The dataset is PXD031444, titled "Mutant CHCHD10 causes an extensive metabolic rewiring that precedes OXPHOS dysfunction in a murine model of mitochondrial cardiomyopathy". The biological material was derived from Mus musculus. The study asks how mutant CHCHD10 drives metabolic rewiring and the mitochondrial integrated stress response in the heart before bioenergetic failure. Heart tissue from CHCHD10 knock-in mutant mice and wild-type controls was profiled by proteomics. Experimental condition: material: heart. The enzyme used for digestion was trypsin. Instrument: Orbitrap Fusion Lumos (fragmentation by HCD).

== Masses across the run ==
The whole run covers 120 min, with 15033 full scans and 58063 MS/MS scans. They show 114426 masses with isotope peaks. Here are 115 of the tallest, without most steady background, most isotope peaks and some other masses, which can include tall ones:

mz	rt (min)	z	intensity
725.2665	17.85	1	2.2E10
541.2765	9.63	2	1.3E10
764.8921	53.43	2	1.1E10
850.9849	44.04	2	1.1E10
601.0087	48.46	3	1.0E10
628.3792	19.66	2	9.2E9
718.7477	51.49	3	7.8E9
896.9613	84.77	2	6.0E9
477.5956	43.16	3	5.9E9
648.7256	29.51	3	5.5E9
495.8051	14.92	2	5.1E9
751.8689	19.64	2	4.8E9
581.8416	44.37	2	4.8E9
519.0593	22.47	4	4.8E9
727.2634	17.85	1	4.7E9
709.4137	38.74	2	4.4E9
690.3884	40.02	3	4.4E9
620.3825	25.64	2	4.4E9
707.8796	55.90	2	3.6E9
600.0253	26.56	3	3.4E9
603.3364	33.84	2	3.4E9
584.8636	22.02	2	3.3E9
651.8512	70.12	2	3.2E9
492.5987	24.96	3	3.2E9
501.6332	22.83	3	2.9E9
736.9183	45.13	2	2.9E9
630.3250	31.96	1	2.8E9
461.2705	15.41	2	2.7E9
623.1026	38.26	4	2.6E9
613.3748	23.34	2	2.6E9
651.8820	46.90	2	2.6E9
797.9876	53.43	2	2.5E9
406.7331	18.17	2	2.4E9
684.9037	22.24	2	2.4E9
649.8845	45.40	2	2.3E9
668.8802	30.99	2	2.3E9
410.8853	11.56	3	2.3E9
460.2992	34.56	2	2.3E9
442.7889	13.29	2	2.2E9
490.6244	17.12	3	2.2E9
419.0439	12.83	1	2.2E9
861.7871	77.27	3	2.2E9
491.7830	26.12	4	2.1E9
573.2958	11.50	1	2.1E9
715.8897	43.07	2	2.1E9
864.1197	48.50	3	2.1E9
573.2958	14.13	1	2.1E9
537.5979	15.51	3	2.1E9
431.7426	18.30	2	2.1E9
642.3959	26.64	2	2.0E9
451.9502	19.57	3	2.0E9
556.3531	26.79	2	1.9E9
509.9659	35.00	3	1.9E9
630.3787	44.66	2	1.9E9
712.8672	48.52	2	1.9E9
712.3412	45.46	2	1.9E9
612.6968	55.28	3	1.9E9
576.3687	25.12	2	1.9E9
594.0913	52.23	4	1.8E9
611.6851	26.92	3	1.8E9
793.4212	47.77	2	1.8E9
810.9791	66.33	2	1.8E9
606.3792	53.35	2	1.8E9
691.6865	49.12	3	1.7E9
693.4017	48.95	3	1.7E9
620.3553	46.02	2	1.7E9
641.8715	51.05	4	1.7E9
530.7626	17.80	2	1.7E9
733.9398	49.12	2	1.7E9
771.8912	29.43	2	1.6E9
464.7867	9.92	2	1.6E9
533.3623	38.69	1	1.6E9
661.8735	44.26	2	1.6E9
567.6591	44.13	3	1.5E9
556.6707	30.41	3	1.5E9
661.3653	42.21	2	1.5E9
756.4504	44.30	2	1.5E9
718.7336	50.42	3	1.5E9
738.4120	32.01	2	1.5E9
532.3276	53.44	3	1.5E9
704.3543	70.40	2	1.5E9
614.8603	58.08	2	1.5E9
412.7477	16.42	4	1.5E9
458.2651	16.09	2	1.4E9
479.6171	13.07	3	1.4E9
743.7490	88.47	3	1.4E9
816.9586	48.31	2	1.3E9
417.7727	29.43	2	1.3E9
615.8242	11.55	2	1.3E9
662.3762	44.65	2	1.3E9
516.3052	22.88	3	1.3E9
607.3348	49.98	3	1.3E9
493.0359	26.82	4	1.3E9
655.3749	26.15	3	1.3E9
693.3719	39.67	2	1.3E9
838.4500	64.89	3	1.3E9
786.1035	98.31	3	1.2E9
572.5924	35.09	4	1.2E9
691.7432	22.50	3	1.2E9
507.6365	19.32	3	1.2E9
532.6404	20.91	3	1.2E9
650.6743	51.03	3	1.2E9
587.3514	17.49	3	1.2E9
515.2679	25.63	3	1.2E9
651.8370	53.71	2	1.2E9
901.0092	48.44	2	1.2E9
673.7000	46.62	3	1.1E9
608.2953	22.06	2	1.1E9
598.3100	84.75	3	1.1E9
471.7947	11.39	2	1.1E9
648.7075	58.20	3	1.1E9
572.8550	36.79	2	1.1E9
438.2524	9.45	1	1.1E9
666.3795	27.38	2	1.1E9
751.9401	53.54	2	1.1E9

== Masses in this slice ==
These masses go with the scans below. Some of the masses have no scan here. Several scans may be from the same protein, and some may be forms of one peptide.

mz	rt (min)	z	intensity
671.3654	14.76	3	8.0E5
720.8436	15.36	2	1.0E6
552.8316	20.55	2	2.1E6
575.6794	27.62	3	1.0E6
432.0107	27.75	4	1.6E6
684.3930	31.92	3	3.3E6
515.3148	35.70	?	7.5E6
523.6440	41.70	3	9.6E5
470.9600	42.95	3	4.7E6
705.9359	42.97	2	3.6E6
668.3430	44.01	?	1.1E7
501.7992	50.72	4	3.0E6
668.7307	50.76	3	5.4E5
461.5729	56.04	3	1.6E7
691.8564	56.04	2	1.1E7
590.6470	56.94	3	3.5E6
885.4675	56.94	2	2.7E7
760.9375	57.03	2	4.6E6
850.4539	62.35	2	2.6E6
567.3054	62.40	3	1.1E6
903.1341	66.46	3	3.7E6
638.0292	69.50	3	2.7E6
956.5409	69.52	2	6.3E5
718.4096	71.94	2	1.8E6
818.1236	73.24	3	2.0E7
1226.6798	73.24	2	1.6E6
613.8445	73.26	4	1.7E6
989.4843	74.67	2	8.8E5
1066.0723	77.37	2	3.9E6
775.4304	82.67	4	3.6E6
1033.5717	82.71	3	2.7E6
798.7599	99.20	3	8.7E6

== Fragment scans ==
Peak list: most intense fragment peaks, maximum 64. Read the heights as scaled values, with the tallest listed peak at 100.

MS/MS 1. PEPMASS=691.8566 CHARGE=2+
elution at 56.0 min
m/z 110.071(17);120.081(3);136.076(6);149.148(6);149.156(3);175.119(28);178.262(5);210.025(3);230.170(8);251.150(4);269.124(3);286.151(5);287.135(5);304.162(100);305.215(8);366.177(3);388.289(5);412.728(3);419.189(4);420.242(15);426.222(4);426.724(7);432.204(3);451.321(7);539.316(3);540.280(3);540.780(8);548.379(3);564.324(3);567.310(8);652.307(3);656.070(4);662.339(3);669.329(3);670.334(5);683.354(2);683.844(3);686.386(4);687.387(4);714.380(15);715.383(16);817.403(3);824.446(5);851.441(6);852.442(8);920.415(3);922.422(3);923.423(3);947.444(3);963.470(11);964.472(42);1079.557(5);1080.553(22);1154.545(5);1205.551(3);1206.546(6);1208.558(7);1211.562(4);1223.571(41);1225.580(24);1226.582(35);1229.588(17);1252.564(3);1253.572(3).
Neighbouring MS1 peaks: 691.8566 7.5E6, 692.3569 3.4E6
Fragment annotation: H immonium = 110.071 | F immonium = 120.081 | y1+ = 175.119 | y2-H2O+ = 286.151 | y2-NH3+ = 287.135 | y2+ = 304.162 | intact tag = 305.215 | int HLD = 366.177 | y3+ = 419.189 | b1+ = 420.242 | b4++ = 426.222 | int FFH = 432.204 | a2+ = 539.316 | b6++ = 540.280 | b2+ = 567.310 | y5-NH3+ = 652.307 | y5+ = 669.329 | a3+ = 686.386 | b3+ = 714.380 | b4+ = 851.441 | y7+ = 963.470 | b6+ = 1079.557
Proposed peptide: [TMTpro]-DFFHLDER [99%]
Protein: Alpha-2-antiplasmin (Serpinf2, Q61247)

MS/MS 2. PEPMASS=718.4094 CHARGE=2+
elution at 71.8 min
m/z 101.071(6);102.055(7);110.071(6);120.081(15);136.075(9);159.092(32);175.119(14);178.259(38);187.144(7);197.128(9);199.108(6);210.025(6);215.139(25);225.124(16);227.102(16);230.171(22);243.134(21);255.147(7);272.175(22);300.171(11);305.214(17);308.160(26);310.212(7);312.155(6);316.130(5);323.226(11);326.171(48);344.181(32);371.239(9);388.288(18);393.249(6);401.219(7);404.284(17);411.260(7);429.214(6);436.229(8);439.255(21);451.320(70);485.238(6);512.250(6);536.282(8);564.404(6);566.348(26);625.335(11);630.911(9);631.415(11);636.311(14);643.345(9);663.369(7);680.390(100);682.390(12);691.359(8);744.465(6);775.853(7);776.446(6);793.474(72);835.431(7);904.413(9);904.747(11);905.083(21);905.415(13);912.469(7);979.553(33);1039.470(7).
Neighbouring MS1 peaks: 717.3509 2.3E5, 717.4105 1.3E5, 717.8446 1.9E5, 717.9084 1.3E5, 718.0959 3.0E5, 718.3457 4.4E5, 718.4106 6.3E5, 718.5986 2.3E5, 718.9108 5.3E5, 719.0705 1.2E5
Fragment annotation: a1+ = 102.055 | W immonium = 159.092 | a2+ = 215.139 | b2-H2O+ = 225.124 | b2+ = 243.134 | int LW-CO = 272.175 | int LW = 300.171 | intact tag = 305.214 | b3-H2O+ = 326.171 | b3+ = 344.181 | int TLW = 401.219 | b4-H2O+ = 439.255 | y1+ = 451.320 | y2+ = 566.348 | b5-H2O+ = 625.335 | b5+ = 643.345 | y3-NH3+ = 663.369 | y3+ = 680.390 | y4-NH3+ = 776.446 | y4+ = 793.474 | y5+ = 979.553
Proposed peptide: ELTLWINDK[TMTpro] [99%]
Protein: Spectrin beta chain, erythrocytic (Sptb, P15508)

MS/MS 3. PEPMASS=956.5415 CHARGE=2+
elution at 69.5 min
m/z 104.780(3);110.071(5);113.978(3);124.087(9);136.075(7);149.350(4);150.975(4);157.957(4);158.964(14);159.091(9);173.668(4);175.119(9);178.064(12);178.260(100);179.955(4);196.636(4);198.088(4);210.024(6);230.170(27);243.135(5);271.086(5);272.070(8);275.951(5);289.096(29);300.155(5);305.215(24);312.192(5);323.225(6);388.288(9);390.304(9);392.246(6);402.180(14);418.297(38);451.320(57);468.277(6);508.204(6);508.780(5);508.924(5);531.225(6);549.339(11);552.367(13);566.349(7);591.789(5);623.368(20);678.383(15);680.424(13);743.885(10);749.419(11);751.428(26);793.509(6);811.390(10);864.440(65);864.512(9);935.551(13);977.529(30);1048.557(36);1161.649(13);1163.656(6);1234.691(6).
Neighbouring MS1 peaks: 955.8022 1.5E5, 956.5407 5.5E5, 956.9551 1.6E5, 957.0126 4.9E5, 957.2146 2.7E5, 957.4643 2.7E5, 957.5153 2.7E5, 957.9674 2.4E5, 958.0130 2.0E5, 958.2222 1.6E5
Fragment annotation: int ADI = 300.155 | intact tag = 305.215 | a1+ = 390.304 | b1+ = 418.297 | y1+ = 451.320 | y6++ = 468.277 | b2+ = 549.339 | y2+ = 566.349 | y3+ = 623.368 | b3+ = 678.383 | b4+ = 749.419 | y4+ = 751.428 | b5+ = 864.440 | y5+ = 864.512 | y6+ = 935.551 | b6+ = 977.529 | b7+ = 1048.557 | b8+ = 1161.649 | y8+ = 1163.656 | y9+ = 1234.691
Proposed peptide: [TMTpro]-LMEADIAIQGDK[TMTpro] [99%]
Protein: Spectrin beta chain, erythrocytic (Sptb, P15508)

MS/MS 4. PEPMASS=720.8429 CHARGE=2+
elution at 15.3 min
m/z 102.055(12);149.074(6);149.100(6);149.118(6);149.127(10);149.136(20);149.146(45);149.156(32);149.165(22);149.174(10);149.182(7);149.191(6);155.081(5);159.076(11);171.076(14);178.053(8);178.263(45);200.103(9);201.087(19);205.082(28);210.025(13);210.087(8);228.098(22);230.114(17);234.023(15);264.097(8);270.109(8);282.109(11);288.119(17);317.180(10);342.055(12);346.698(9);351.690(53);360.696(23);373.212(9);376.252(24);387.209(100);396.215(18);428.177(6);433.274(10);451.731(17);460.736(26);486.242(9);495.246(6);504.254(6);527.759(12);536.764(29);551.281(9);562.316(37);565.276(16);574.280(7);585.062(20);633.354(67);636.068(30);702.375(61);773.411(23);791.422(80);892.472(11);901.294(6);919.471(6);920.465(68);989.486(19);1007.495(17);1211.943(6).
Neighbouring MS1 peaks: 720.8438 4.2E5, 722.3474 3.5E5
Fragment annotation: E immonium = 102.055 | int GAA = 200.103 | y2+ = 205.082 | int ASA = 230.114 | int EAS-H2O = 270.109 | int EAS = 288.119 | b1+ = 376.252 | b2+ = 433.274 | b3+ = 562.316 | b4+ = 633.354 | b5-H2O+ = 702.375 | b6-H2O+ = 773.411 | b6+ = 791.422 | a7+ = 892.472 | b7+ = 920.465 | b8-H2O+ = 989.486 | b8+ = 1007.495
Proposed peptide: [TMTpro]-AGEASAESTGAAD [99%]
Protein: Brain acid soluble protein 1 (Basp1, Q91XV3)

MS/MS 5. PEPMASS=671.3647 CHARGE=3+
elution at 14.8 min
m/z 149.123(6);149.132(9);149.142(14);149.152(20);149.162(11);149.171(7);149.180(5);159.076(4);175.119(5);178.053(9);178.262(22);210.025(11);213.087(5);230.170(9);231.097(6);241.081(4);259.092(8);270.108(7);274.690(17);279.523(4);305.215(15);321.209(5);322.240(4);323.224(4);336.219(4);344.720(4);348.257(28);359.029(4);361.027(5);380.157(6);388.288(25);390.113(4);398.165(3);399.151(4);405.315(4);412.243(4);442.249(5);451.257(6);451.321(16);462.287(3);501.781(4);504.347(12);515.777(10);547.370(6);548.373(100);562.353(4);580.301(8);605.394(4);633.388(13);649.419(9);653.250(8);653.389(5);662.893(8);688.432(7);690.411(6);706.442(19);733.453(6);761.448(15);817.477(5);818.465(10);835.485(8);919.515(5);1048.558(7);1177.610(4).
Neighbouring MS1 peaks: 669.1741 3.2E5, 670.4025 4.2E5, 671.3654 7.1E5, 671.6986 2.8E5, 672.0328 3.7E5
Fragment annotation: int GT = 159.076 | int TE-H2O = 213.087 | int TE = 231.097 | int EE-H2O = 241.081 | int EE = 259.092 | y2++ = 274.690 | intact tag = 305.215 | y4-H2O++ = 344.720 | a1+ = 405.315 | b7-H2O++ = 451.257 | y1+ = 451.321 | b2+ = 504.347 | b8-H2O++ = 515.777 | y2+ = 548.373 | b9-H2O++ = 580.301 | a3+ = 605.394 | b3+ = 633.388 | y3+ = 649.419 | y4-H2O+ = 688.432 | b4+ = 690.411 | y4+ = 706.442 | a5+ = 733.453 | b5+ = 761.448 | y5-H2O+ = 817.477 | b6+ = 818.465 | y5+ = 835.485 | b7+ = 919.515 | b8+ = 1048.558 | b9+ = 1177.610
Proposed peptide: K[TMTpro]AEGAGTEEEGTPK[TMTpro] [98%]
Protein: Brain acid soluble protein 1 (Basp1, Q91XV3)

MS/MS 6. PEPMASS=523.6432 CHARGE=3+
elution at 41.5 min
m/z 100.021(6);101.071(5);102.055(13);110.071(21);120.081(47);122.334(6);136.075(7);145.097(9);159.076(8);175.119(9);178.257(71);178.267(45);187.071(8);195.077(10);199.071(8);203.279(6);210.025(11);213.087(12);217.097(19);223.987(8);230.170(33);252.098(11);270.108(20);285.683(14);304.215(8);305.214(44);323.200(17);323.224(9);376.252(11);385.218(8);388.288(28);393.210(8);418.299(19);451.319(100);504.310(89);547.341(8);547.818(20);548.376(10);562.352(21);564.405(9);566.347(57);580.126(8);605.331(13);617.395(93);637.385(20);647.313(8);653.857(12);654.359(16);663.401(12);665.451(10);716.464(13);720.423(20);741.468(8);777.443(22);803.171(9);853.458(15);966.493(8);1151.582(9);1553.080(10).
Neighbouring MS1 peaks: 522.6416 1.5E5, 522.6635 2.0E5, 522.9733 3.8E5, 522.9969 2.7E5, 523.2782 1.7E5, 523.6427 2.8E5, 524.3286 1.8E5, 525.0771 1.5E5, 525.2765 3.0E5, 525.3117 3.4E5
Fragment annotation: Q immonium = 101.071 | intact tag = 305.214 | b1+ = 376.252 | y1+ = 451.319 | b2+ = 504.310 | y2+ = 566.347 | b3+ = 617.395 | y3+ = 637.385 | b4+ = 716.464 | y4-H2O+ = 720.423 | y5+ = 853.458
Proposed peptide: [TMTpro]-AQLVDTADK[TMTpro] [95%]
Protein: Spectrin beta chain, erythrocytic (Sptb, P15508)

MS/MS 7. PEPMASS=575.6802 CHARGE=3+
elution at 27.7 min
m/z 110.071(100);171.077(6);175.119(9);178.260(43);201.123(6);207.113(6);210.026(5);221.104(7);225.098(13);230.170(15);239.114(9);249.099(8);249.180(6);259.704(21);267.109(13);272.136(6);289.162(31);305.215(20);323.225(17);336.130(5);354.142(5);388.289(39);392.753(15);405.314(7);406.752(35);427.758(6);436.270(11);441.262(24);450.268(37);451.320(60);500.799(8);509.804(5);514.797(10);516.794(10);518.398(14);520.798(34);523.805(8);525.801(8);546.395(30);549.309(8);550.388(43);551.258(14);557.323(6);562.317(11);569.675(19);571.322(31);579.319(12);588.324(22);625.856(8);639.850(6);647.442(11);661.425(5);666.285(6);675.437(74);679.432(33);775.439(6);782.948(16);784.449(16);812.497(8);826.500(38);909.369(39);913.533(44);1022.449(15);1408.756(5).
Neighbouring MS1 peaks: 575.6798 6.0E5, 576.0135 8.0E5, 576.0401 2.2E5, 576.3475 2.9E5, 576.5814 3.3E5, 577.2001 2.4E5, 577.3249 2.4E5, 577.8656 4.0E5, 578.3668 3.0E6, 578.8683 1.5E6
Fragment annotation: H immonium = 110.071 | int HS = 225.098 | int EH-CO = 239.114 | int EH-H2O = 249.099 | int EH = 267.109 | intact tag = 305.215 | int EHS-H2O = 336.130 | int EHS = 354.142 | a1+ = 405.314 | b4++ = 406.752 | b5-H2O++ = 441.262 | b5++ = 450.268 | y1+ = 451.320 | b6-H2O++ = 514.797 | y6-H2O++ = 516.794 | a2+ = 518.398 | b6++ = 523.805 | y6++ = 525.801 | b2+ = 546.395 | y2+ = 550.388 | p-H2O+++ = 569.675 | b7-H2O++ = 579.319 | b7++ = 588.324 | a3+ = 647.442 | y3-H2O+ = 661.425 | b3+ = 675.437 | y3+ = 679.432 | b4+ = 812.497 | y4+ = 826.500 | y5+ = 913.533
Proposed peptide: K[TMTpro]IEHSFEVK[TMTpro] [60%] / [TMTpro]-KIEHSFEVK[TMTpro] [40%]
The peaks do not settle the modification site.
Protein: Pregnancy zone protein (Pzp, Q61838)

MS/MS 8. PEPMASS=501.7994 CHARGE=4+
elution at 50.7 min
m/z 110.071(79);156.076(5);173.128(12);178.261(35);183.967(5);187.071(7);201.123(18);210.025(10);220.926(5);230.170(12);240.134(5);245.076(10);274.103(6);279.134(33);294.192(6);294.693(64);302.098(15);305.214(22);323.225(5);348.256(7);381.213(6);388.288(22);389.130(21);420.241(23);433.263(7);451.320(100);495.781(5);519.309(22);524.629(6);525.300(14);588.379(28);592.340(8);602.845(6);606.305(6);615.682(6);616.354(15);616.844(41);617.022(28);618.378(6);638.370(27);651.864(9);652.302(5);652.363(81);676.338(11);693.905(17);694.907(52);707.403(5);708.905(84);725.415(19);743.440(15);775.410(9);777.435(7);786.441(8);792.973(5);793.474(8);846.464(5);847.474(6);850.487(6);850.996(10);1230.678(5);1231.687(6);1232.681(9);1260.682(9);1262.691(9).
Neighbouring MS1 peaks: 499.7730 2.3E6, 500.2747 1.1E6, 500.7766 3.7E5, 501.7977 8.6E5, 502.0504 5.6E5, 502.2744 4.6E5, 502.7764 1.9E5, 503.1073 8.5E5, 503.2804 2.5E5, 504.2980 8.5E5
Fragment annotation: H immonium = 110.071 | y2++ = 294.693 | intact tag = 305.214 | b1+ = 420.241 | y1+ = 451.320 | b6++ = 495.781 | b2+ = 519.309 | y2+ = 588.379 | b8++ = 616.844 | b3+ = 618.378 | b9++ = 652.363 | y9++ = 693.905 | b10++ = 708.905 | y10++ = 743.440 | b11++ = 777.435 | y11++ = 792.973 | y11++ iso1 = 793.474 | b8+ = 1232.681
Proposed peptide: [TMTpro]-DVVSERLEALHK[TMTpro] [99%]
Protein: Spectrin beta chain, erythrocytic (Sptb, P15508)

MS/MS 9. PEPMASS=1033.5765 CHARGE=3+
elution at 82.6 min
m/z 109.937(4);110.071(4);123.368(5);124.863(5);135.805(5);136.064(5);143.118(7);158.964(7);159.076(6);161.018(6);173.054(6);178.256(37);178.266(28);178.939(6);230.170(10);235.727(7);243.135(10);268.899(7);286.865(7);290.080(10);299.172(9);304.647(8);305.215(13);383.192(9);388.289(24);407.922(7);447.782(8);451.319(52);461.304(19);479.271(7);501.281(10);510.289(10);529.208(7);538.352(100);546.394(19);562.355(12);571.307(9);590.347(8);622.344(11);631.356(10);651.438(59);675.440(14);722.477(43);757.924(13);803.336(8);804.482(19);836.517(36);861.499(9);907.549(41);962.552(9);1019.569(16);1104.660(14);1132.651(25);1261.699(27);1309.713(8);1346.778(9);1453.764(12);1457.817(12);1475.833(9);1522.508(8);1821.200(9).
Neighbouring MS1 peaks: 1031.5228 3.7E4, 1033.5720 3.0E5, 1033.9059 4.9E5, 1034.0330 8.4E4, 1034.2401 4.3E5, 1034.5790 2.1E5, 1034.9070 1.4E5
Fragment annotation: int GT = 159.076 | int IE = 243.135 | int C[Carbamidomethyl]E = 290.080 | int IAN = 299.172 | intact tag = 305.215 | y1+ = 451.319 | b7-H2O++ = 501.281 | b7++ = 510.289 | y2+ = 538.352 | b2+ = 546.394 | int K[TMTpro]E = 562.355 | b9-H2O++ = 622.344 | b9++ = 631.356 | y3+ = 651.438 | b3+ = 675.440 | y4+ = 722.477 | b12-H2O++ = 757.924 | b4+ = 804.482 | y5+ = 836.517 | b5+ = 861.499 | y6+ = 907.549 | b6+ = 962.552 | b7+ = 1019.569 | a8+ = 1104.660 | b8+ = 1132.651 | b9+ = 1261.699 | y9+ = 1309.713 | y11+ = 1453.764 | b11-H2O+ = 1457.817 | b11+ = 1475.833
Proposed peptide: IK[TMTpro]EEGTGIELTGIGSC[Carbamidomethyl]EIANALSK[TMTpro] [90%]
Protein: Pregnancy zone protein (Pzp, Q61838)

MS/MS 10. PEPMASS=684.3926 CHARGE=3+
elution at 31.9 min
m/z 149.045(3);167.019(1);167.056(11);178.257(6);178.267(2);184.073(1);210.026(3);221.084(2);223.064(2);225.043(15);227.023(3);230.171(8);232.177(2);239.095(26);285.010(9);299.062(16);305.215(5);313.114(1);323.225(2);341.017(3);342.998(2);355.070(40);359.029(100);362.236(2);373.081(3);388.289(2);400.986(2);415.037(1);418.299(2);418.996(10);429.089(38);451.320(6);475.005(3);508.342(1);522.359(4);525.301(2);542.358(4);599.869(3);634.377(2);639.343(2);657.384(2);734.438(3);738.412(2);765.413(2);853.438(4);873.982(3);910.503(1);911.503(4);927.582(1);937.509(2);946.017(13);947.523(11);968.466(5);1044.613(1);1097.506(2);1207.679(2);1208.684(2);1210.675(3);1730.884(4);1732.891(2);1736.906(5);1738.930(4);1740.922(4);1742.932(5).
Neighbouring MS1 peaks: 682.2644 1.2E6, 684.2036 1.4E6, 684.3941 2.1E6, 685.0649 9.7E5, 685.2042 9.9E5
Fragment annotation: intact tag = 305.215 | b1+ = 362.236 | y1+ = 451.320 | y2+ = 522.359 | b2+ = 525.301 | y4++ = 542.358 | y5++ = 599.869 | b3+ = 639.343 | y6++ = 657.384 | b4+ = 738.412 | b8++ = 765.413 | b5+ = 853.438 | b6+ = 968.466 | b7+ = 1097.506
Proposed peptide: [TMTpro]-GYNVN[Deamidated]DEK[TMTpro]AK[TMTpro] [90%]
Protein: Brain acid soluble protein 1 (Basp1, Q91XV3)

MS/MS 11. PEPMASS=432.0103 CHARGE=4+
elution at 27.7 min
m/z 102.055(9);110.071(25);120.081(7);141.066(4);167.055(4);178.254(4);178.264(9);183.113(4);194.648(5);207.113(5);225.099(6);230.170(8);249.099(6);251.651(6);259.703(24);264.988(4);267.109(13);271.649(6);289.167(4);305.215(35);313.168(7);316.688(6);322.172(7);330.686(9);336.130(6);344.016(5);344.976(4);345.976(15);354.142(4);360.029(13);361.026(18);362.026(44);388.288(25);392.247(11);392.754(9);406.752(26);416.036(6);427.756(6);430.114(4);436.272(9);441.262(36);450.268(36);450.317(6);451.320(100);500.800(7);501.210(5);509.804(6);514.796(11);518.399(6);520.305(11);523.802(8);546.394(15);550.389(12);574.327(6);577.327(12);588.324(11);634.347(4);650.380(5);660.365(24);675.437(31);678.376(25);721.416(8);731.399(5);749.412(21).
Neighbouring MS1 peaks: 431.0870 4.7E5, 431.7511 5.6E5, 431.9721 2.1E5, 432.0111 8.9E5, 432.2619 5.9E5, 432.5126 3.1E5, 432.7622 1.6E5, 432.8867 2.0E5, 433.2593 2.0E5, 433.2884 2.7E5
Fragment annotation: E immonium = 102.055 | H immonium = 110.071 | F immonium = 120.081 | intact tag = 305.215 | int EHS-H2O = 336.130 | int EHS = 354.142 | b4++ = 406.752 | p-NH3++++ = 427.756 | b5-H2O++ = 441.262 | b5++ = 450.268 | y1+ = 451.320 | int EHSF = 501.210 | b6-H2O++ = 514.796 | a2+ = 518.399 | b6++ = 523.802 | b2+ = 546.394 | y2+ = 550.389 | b7++ = 588.324 | b3+ = 675.437
Proposed peptide: K[TMTpro]IEHSFEVK[TMTpro] [80%] / [TMTpro]-KIEHSFEVK[TMTpro] [10%]
The peaks do not settle the modification site.
Protein: Pregnancy zone protein (Pzp, Q61838)

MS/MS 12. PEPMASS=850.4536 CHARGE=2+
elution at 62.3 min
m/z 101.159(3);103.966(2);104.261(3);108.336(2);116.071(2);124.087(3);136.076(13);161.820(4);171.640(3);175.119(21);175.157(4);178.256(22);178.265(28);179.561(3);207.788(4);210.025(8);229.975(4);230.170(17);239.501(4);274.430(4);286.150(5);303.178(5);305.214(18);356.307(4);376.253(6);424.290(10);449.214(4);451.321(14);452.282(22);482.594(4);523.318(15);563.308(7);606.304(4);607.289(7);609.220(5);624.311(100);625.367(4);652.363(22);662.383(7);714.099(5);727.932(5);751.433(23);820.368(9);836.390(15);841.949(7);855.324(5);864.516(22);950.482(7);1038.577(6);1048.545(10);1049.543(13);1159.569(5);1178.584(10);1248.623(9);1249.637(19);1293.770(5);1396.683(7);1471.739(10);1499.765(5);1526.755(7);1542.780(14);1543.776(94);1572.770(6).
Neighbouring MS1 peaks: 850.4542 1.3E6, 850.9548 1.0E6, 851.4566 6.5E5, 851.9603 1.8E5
Fragment annotation: Y immonium = 136.076 | y1+ = 175.119 | y2-NH3+ = 286.150 | y2+ = 303.178 | intact tag = 305.214 | a1+ = 424.290 | y3-NH3+ = 449.214 | b1+ = 452.282 | b2+ = 523.318 | y5-H2O+ = 606.304 | y5-NH3+ = 607.289 | y5+ = 624.311 | b3+ = 652.363 | b4+ = 751.433 | y7+ = 836.390 | b5+ = 864.516 | y9+ = 1048.545 | y9+ iso1 = 1049.543 | y10-H2O+ = 1159.569 | y11+ = 1248.623
Proposed peptide: [TMTpro]-FAEVLPDGTYQR [99%]
Protein: Peroxisomal acyl-coenzyme A oxidase 2 (Acox2, Q9QXD1)

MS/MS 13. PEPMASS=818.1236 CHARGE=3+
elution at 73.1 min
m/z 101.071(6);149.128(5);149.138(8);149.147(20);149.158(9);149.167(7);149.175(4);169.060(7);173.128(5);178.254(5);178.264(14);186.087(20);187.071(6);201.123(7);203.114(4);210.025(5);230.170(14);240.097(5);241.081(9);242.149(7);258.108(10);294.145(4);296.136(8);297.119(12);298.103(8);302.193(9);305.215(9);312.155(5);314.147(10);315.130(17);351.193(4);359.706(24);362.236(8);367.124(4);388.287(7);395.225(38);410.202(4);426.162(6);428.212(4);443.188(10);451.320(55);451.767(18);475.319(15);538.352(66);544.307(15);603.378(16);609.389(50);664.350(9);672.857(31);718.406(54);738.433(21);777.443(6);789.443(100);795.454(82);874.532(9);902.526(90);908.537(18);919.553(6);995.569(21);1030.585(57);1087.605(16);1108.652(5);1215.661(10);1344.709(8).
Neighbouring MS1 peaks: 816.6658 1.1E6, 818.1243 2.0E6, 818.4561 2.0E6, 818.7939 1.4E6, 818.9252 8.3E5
Fragment annotation: Q immonium = 101.071 | int LS-CO = 173.128 | int QG = 186.087 | int DA = 187.071 | int LS = 201.123 | int QE-H2O = 240.097 | int LQ = 242.149 | int QE = 258.108 | intact tag = 305.215 | int QGQ = 314.147 | int QDA = 315.130 | b1+ = 362.236 | int LQDA = 428.212 | int QGQE = 443.188 | y1+ = 451.320 | b2+ = 475.319 | y2+ = 538.352 | b3+ = 603.378 | y3+ = 609.389 | b4+ = 718.406 | y4+ = 738.433 | y5-H2O+ = 777.443 | b5+ = 789.443 | y5+ = 795.454 | a6+ = 874.532 | b6+ = 902.526 | y6+ = 908.537 | y7+ = 995.569 | b7+ = 1030.585 | b8+ = 1087.605 | y8+ = 1108.652 | b9+ = 1215.661 | b10+ = 1344.709
Proposed peptide: [TMTpro]-GLQDALQGQELSLGEASK[TMTpro] [99%]
Protein: Spectrin beta chain, erythrocytic (Sptb, P15508)

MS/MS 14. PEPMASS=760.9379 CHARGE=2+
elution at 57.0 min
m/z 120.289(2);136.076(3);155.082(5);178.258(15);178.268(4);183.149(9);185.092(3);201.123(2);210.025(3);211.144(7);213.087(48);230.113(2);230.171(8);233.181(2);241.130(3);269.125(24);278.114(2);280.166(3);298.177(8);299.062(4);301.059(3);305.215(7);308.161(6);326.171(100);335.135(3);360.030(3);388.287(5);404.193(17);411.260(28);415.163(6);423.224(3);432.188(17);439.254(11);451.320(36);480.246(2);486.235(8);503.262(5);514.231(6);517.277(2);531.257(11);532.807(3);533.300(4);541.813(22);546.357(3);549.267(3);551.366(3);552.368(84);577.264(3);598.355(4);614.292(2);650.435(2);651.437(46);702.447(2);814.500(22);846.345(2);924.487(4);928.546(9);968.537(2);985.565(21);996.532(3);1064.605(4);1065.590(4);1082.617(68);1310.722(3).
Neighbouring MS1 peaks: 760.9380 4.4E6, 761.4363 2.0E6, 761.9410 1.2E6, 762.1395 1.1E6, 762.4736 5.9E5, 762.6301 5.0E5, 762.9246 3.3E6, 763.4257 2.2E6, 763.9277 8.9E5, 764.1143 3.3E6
Fragment annotation: Y immonium = 136.076 | int PG = 155.082 | a2+ = 183.149 | int PD-CO = 185.092 | int VT = 201.123 | b2+ = 211.144 | int PD = 213.087 | int PGN = 269.125 | int NY = 278.114 | a3+ = 298.177 | intact tag = 305.215 | b3-H2O+ = 308.161 | b3+ = 326.171 | int GNY = 335.135 | a4+ = 411.260 | int PDLP = 423.224 | int PGNY = 432.188 | b4+ = 439.254 | y1+ = 451.320 | int PDLPG = 480.246 | int PGNYV = 531.257 | y7-H2O++ = 532.807 | y7-NH3++ = 533.300 | y7++ = 541.813 | y2+ = 552.368 | y8++ = 598.355 | y3+ = 651.437 | y4+ = 814.500 | y5+ = 928.546 | y6-NH3+ = 968.537 | y6+ = 985.565 | y7-H2O+ = 1064.605 | y7-NH3+ = 1065.590 | y7+ = 1082.617 | y9+ = 1310.722
Proposed peptide: LPDLPGNYVTK[TMTpro] [99%]
Protein: Pregnancy zone protein (Pzp, Q61838)

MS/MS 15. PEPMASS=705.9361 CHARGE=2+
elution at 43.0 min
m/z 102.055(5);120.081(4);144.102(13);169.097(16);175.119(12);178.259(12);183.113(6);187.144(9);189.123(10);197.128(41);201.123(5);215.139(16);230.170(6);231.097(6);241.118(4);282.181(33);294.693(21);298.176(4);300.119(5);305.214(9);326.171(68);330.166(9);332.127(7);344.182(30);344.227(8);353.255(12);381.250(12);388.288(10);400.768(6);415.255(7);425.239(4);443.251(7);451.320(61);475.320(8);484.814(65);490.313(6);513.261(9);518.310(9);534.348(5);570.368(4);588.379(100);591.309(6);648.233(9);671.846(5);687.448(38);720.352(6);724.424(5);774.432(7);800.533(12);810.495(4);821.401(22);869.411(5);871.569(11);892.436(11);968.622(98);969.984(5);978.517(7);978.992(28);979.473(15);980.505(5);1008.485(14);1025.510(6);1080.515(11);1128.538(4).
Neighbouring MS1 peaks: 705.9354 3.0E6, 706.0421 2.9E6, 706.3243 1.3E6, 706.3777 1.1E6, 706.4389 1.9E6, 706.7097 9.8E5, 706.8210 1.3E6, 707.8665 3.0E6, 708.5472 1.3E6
Fragment annotation: E immonium = 102.055 | int PA = 169.097 | a2+ = 187.144 | b2-H2O+ = 197.128 | b2+ = 215.139 | int TE = 231.097 | int PAL = 282.181 | intact tag = 305.214 | b3-H2O+ = 326.171 | int TEV = 330.166 | b3+ = 344.182 | int VPAL = 381.250 | a4+ = 415.255 | b4-H2O+ = 425.239 | b4+ = 443.251 | y1+ = 451.320 | y6++ = 484.814 | int PALVH = 518.310 | y7++ = 534.348 | y2-H2O+ = 570.368 | y2+ = 588.379 | y3+ = 687.448 | b7+ = 724.424 | y4+ = 800.533 | y5+ = 871.569 | y6+ = 968.622
Proposed peptide: LTEVPALVHK[TMTpro] [99%]
Protein: Pregnancy zone protein (Pzp, Q61838)

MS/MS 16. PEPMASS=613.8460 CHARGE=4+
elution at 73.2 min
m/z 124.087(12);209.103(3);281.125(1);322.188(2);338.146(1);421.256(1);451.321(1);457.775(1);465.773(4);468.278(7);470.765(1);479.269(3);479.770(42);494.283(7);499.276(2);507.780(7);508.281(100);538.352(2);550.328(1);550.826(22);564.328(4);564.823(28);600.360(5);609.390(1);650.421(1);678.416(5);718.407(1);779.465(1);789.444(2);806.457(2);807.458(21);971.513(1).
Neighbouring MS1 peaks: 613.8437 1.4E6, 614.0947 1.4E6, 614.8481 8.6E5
Same neutral mass as scan 13, at another charge and at about the same time. The peaks in common include that scan's b4+, b5+, y1+, y2+ and y3+.
Fragment annotation: y1+ = 451.321 | y2+ = 538.352 | y3+ = 609.390 | b4+ = 718.407 | b5+ = 789.444
Proposed peptide: [TMTpro]-GLQDALQGQELSLGEASK[TMTpro] [90%]
Protein: Spectrin beta chain, erythrocytic (Sptb, P15508)

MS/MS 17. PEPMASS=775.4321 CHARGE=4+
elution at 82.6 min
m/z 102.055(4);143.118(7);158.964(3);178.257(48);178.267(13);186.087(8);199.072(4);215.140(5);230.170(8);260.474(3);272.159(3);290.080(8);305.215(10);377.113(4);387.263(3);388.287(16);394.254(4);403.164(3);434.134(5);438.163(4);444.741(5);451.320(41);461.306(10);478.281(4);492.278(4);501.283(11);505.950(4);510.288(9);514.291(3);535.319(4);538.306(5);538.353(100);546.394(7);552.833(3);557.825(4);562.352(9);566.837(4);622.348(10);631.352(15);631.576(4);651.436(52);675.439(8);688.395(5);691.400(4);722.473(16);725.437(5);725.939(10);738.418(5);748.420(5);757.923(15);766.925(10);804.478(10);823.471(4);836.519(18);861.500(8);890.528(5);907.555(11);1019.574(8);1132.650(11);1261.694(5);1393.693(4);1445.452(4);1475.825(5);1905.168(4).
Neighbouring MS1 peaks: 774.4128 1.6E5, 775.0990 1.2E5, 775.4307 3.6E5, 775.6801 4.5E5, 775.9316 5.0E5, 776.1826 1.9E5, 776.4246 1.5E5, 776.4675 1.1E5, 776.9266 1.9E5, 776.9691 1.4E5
The same neutral mass as scan 9, at another charge and at about the same time. The peaks in common include that scan's b9++, b11+, y1+, y2+, y3+, y4+, y5+ and y6+.
Fragment annotation: E immonium = 102.055 | int AN = 186.087 | int LT = 215.140 | int TGI = 272.159 | int C[Carbamidomethyl]E = 290.080 | intact tag = 305.215 | int SC[Carbamidomethyl]E = 377.113 | int C[Carbamidomethyl]EI = 403.164 | int GSC[Carbamidomethyl]E = 434.134 | y1+ = 451.320 | b7-H2O++ = 501.283 | b7++ = 510.288 | y2+ = 538.353 | b2+ = 546.394 | b8-H2O++ = 557.825 | int K[TMTpro]E = 562.352 | b9-H2O++ = 622.348 | b9++ = 631.352 | y3+ = 651.436 | b3+ = 675.439 | y4+ = 722.473 | b11++ = 738.418 | int K[TMTpro]EEG = 748.420 | b12-H2O++ = 757.923 | b12++ = 766.925 | b4+ = 804.478 | b13++ = 823.471 | y5+ = 836.519 | b5+ = 861.500 | y6-NH3+ = 890.528 | y6+ = 907.555 | b7+ = 1019.574 | b8+ = 1132.650 | b9+ = 1261.694 | b11+ = 1475.825
Proposed peptide: IK[TMTpro]EEGTGIELTGIGSC[Carbamidomethyl]EIANALSK[TMTpro] [99%]
Protein: Pregnancy zone protein (Pzp, Q61838)

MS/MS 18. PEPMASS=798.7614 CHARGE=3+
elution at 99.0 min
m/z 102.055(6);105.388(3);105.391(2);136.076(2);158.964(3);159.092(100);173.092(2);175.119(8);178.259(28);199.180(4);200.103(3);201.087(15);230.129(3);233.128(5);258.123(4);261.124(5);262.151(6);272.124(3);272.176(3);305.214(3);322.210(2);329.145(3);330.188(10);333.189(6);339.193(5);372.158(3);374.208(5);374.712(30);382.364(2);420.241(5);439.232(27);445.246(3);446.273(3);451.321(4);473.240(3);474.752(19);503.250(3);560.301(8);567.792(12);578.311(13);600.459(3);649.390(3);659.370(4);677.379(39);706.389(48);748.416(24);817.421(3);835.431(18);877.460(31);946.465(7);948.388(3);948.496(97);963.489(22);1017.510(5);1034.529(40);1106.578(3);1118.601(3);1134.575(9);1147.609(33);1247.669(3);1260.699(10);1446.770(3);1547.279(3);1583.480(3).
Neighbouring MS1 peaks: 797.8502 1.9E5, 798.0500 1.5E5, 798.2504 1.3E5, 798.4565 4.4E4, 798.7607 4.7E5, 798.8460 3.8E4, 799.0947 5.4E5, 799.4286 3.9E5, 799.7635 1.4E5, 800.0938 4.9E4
Fragment annotation: E immonium = 102.055 | Y immonium = 136.076 | W immonium = 159.092 | int AE-CO = 173.092 | y1+ = 175.119 | int AQ = 200.103 | int AE = 201.087 | int AW-CO = 230.129 | int PY-CO = 233.128 | int AW = 258.123 | int PY = 261.124 | y2+ = 262.151 | int AEA = 272.124 | intact tag = 305.214 | int AQE = 329.145 | y3+ = 333.189 | int PYL = 374.208 | b1+ = 420.241 | int PYLA = 445.246 | y4+ = 446.273 | y8-H2O++ = 473.240 | int EPYL = 503.250 | b3-H2O+ = 560.301 | b3+ = 578.311 | b4-H2O+ = 659.370 | b4+ = 677.379 | y6+ = 706.389 | b5+ = 748.416 | y7-H2O+ = 817.421 | y7+ = 835.431 | b6+ = 877.460 | y8-NH3+ = 946.465 | b7+ = 948.496 | y8+ = 963.489 | y9-NH3+ = 1017.510 | y9+ = 1034.529 | a8+ = 1106.578 | b8+ = 1134.575 | y10+ = 1147.609 | b9+ = 1247.669 | y11+ = 1260.699 | y12+ = 1446.770
Proposed peptide: [TMTpro]-DASVAEAWLIAQEPYLASR [99%]
Protein: Spectrin beta chain, erythrocytic (Sptb, P15508)

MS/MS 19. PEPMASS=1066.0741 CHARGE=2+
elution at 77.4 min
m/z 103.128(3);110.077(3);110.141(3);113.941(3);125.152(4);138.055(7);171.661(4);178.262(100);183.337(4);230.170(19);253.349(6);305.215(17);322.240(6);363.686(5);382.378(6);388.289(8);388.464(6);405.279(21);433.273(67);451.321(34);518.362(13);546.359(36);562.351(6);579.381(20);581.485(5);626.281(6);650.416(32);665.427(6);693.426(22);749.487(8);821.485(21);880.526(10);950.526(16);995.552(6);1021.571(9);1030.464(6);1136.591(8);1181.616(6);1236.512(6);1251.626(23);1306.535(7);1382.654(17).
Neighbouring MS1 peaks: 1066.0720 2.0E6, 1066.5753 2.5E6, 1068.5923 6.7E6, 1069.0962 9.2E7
Fragment annotation: intact tag = 305.215 | a1+ = 405.279 | b1+ = 433.273 | y1+ = 451.321 | a2+ = 518.362 | b2+ = 546.359 | y2-NH3+ = 562.351 | y2+ = 579.381 | y3+ = 650.416 | a3+ = 665.427 | b3+ = 693.426 | y4+ = 749.487 | b4+ = 821.485 | y5+ = 880.526 | b5+ = 950.526 | y6+ = 995.552 | b6+ = 1021.571 | b7+ = 1136.591 | y8+ = 1181.616 | b8+ = 1251.626 | b9+ = 1382.654
Proposed peptide: [TMTpro]-QIFQEADDMVAQK[TMTpro] [99%]
Protein: Spectrin beta chain, erythrocytic (Sptb, P15508)

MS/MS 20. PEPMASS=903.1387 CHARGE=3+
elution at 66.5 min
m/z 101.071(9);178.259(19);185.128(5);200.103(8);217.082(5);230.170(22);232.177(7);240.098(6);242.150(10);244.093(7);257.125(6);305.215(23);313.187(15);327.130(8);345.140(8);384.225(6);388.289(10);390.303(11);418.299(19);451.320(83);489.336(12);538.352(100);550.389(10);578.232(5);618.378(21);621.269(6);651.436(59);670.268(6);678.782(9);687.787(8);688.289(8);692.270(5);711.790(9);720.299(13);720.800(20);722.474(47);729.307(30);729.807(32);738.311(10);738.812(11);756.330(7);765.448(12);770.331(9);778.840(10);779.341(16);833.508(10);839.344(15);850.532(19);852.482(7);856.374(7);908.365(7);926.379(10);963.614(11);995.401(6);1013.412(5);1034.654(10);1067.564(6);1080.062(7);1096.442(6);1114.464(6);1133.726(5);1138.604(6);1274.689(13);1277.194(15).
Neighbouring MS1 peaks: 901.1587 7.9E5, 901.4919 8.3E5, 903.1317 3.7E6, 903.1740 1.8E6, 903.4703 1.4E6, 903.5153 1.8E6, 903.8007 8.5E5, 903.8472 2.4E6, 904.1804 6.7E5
Fragment annotation: a1+ = 101.071 | int AL = 185.128 | int QA = 200.103 | int DT = 217.082 | b2-NH3+ = 240.098 | int LQ = 242.150 | int QD = 244.093 | b2+ = 257.125 | intact tag = 305.215 | int ALQ = 313.187 | int TQD-H2O = 327.130 | int TQD = 345.140 | int ALQA = 384.225 | y1+ = 451.320 | y2+ = 538.352 | b5-NH3+ = 578.232 | b12-H2O++ = 621.269 | y3+ = 651.436 | b13-H2O++ = 678.782 | b13++ = 687.787 | b13++ iso1 = 688.289 | b7-NH3+ = 692.270 | y4+ = 722.474 | b14-H2O++ = 729.307 | b14-H2O++ iso1 = 729.807 | b14++ = 738.311 | b14++ iso1 = 738.812 | b15-H2O++ = 778.840 | b15-H2O++ iso1 = 779.341 | y5-NH3+ = 833.508 | b8-NH3+ = 839.344 | y5+ = 850.532 | b8+ = 856.374 | b9-NH3+ = 926.379 | y6+ = 963.614 | b10-NH3+ = 1013.412 | y7+ = 1034.654 | b11-NH3+ = 1114.464 | y8+ = 1133.726
Proposed peptide: QQNSHGGFSSTQDTVVALQALSK[TMTpro] [99%]
Protein: Pregnancy zone protein (Pzp, Q61838)

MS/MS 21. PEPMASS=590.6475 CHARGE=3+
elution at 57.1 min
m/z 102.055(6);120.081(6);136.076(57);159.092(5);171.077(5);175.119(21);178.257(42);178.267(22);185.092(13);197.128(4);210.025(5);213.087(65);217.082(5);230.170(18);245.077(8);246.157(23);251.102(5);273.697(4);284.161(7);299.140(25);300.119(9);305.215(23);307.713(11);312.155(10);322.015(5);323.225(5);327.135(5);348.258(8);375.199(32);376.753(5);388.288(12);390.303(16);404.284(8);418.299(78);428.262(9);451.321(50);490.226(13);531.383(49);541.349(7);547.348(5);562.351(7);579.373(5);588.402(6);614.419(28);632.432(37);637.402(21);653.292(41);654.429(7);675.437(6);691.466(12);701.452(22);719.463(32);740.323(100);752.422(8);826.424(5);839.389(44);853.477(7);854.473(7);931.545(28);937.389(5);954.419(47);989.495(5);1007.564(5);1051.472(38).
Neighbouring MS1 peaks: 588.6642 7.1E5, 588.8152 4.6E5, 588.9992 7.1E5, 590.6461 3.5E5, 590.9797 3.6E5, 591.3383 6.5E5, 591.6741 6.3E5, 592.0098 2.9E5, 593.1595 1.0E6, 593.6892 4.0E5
Fragment annotation: E immonium = 102.055 | Y immonium = 136.076 | y1+ = 175.119 | int SP = 185.092 | int PD = 213.087 | int DE-CO = 217.082 | int DE = 245.077 | y2+ = 246.157 | int SY = 251.102 | int SPD = 300.119 | intact tag = 305.215 | int PDV = 312.155 | y3+ = 375.199 | a1+ = 390.303 | b1+ = 418.299 | y4+ = 490.226 | b2+ = 531.383 | b3-H2O+ = 614.419 | b3+ = 632.432 | y5+ = 653.292 | a4+ = 691.466 | b4-H2O+ = 701.452 | b4+ = 719.463 | y6+ = 740.323 | y7+ = 839.389 | b6+ = 931.545 | y8-NH3+ = 937.389 | y8+ = 954.419 | y9+ = 1051.472
Proposed peptide: [TMTpro]-LLTSPDVSYDEAR [99%]
Protein: Spectrin beta chain, erythrocytic (Sptb, P15508)

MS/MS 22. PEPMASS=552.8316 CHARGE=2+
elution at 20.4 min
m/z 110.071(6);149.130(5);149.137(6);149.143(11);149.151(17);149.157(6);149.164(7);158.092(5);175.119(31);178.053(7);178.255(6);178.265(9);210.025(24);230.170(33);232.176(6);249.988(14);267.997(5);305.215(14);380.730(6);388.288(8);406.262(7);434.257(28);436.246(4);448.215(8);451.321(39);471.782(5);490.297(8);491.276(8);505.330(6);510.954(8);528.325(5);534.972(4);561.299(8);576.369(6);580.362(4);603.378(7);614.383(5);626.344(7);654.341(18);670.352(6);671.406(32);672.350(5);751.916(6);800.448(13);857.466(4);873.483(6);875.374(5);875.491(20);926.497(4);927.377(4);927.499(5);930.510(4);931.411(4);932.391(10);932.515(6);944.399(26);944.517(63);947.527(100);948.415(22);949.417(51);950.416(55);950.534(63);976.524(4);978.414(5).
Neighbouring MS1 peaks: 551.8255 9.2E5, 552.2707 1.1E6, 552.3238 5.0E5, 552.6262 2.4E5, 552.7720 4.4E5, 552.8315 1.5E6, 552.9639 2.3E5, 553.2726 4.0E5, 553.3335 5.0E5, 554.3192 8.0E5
Fragment annotation: none
Proposed peptide: no confident match

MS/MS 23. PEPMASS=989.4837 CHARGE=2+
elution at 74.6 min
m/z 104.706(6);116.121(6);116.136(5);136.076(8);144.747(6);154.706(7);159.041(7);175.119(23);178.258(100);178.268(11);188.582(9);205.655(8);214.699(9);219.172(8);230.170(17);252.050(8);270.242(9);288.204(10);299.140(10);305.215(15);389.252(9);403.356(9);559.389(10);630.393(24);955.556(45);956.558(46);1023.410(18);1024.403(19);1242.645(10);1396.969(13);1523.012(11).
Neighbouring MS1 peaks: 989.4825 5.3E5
Fragment annotation: y1+ = 175.119 | intact tag = 305.215 | y3+ = 389.252 | y5+ = 630.393 | y8+ = 955.556 | y8+ iso1 = 956.558 | b6+ = 1023.410
Proposed peptide: [TMTpro]-DDDEEDPLDQLITR [85%]
Protein: Cytochrome c oxidase assembly factor 4 homolog, mitochondrial (COA4, Q8BT51)

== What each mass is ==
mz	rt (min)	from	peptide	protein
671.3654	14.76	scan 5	K[TMTpro]AEGAGTEEEGTPK[TMTpro]	Basp1
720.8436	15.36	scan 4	[TMTpro]-AGEASAESTGAAD	Basp1
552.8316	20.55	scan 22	not assigned	-
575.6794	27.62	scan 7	K[TMTpro]IEHSFEVK[TMTpro] (site uncertain)	Pzp
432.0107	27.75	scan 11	K[TMTpro]IEHSFEVK[TMTpro] (site uncertain)	Pzp
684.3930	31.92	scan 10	[TMTpro]-GYNVN[Deamidated]DEK[TMTpro]AK[TMTpro]	Basp1
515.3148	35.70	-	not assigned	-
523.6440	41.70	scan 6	[TMTpro]-AQLVDTADK[TMTpro]	Sptb
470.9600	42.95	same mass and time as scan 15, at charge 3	LTEVPALVHK[TMTpro]	Pzp
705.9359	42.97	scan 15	LTEVPALVHK[TMTpro]	Pzp
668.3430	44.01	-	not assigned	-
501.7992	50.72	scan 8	[TMTpro]-DVVSERLEALHK[TMTpro]	Sptb
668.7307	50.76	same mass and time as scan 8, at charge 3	[TMTpro]-DVVSERLEALHK[TMTpro]	Sptb
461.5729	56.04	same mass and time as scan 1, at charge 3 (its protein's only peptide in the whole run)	[TMTpro]-DFFHLDER	Serpinf2 (rests on one peptide)
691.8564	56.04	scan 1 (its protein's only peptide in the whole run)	[TMTpro]-DFFHLDER	Serpinf2 (rests on one peptide)
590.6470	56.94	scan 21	[TMTpro]-LLTSPDVSYDEAR	Sptb
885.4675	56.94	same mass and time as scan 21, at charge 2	[TMTpro]-LLTSPDVSYDEAR	Sptb
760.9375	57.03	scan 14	LPDLPGNYVTK[TMTpro]	Pzp
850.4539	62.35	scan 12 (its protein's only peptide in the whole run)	[TMTpro]-FAEVLPDGTYQR	Acox2 (rests on one peptide)
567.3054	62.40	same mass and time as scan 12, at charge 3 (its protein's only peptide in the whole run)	[TMTpro]-FAEVLPDGTYQR	Acox2 (rests on one peptide)
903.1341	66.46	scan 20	QQNSHGGFSSTQDTVVALQALSK[TMTpro]	Pzp
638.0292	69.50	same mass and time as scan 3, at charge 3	[TMTpro]-LMEADIAIQGDK[TMTpro]	Sptb
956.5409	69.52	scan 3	[TMTpro]-LMEADIAIQGDK[TMTpro]	Sptb
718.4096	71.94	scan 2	ELTLWINDK[TMTpro]	Sptb
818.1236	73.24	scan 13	[TMTpro]-GLQDALQGQELSLGEASK[TMTpro]	Sptb
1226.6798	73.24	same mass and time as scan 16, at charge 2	[TMTpro]-GLQDALQGQELSLGEASK[TMTpro]	Sptb
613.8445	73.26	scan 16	[TMTpro]-GLQDALQGQELSLGEASK[TMTpro]	Sptb
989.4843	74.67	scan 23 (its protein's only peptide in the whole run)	[TMTpro]-DDDEEDPLDQLITR	COA4 (rests on one peptide)
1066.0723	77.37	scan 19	[TMTpro]-QIFQEADDMVAQK[TMTpro]	Sptb
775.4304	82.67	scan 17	IK[TMTpro]EEGTGIELTGIGSC[Carbamidomethyl]EIANALSK[TMTpro]	Pzp
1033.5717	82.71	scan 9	IK[TMTpro]EEGTGIELTGIGSC[Carbamidomethyl]EIANALSK[TMTpro]	Pzp
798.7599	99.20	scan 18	[TMTpro]-DASVAEAWLIAQEPYLASR	Sptb

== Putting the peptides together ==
- Scans 2, 3, 6, 8, 13, 16, 18, 19 and 21: 8 peptides of Spectrin beta chain, erythrocytic (Sptb, P15508). These scans cover residues 564-575, 687-699, 1037-1054, 1277-1298, 1340-1351, 1888-1896 and 2008-2026 of its 2128 residues.
- Scans 4, 5 and 10: 3 peptides of Brain acid soluble protein 1 (Basp1, Q91XV3). These scans cover residues 11-20, 25-38 and 124-136 of its 226 residues.
- Scans 7, 9, 11, 14, 15, 17 and 20: 5 peptides of Pregnancy zone protein (Pzp, Q61838). These scans cover residues 212-220, 325-348, 899-908, 1259-1281 and 1323-1333 of its 1495 residues.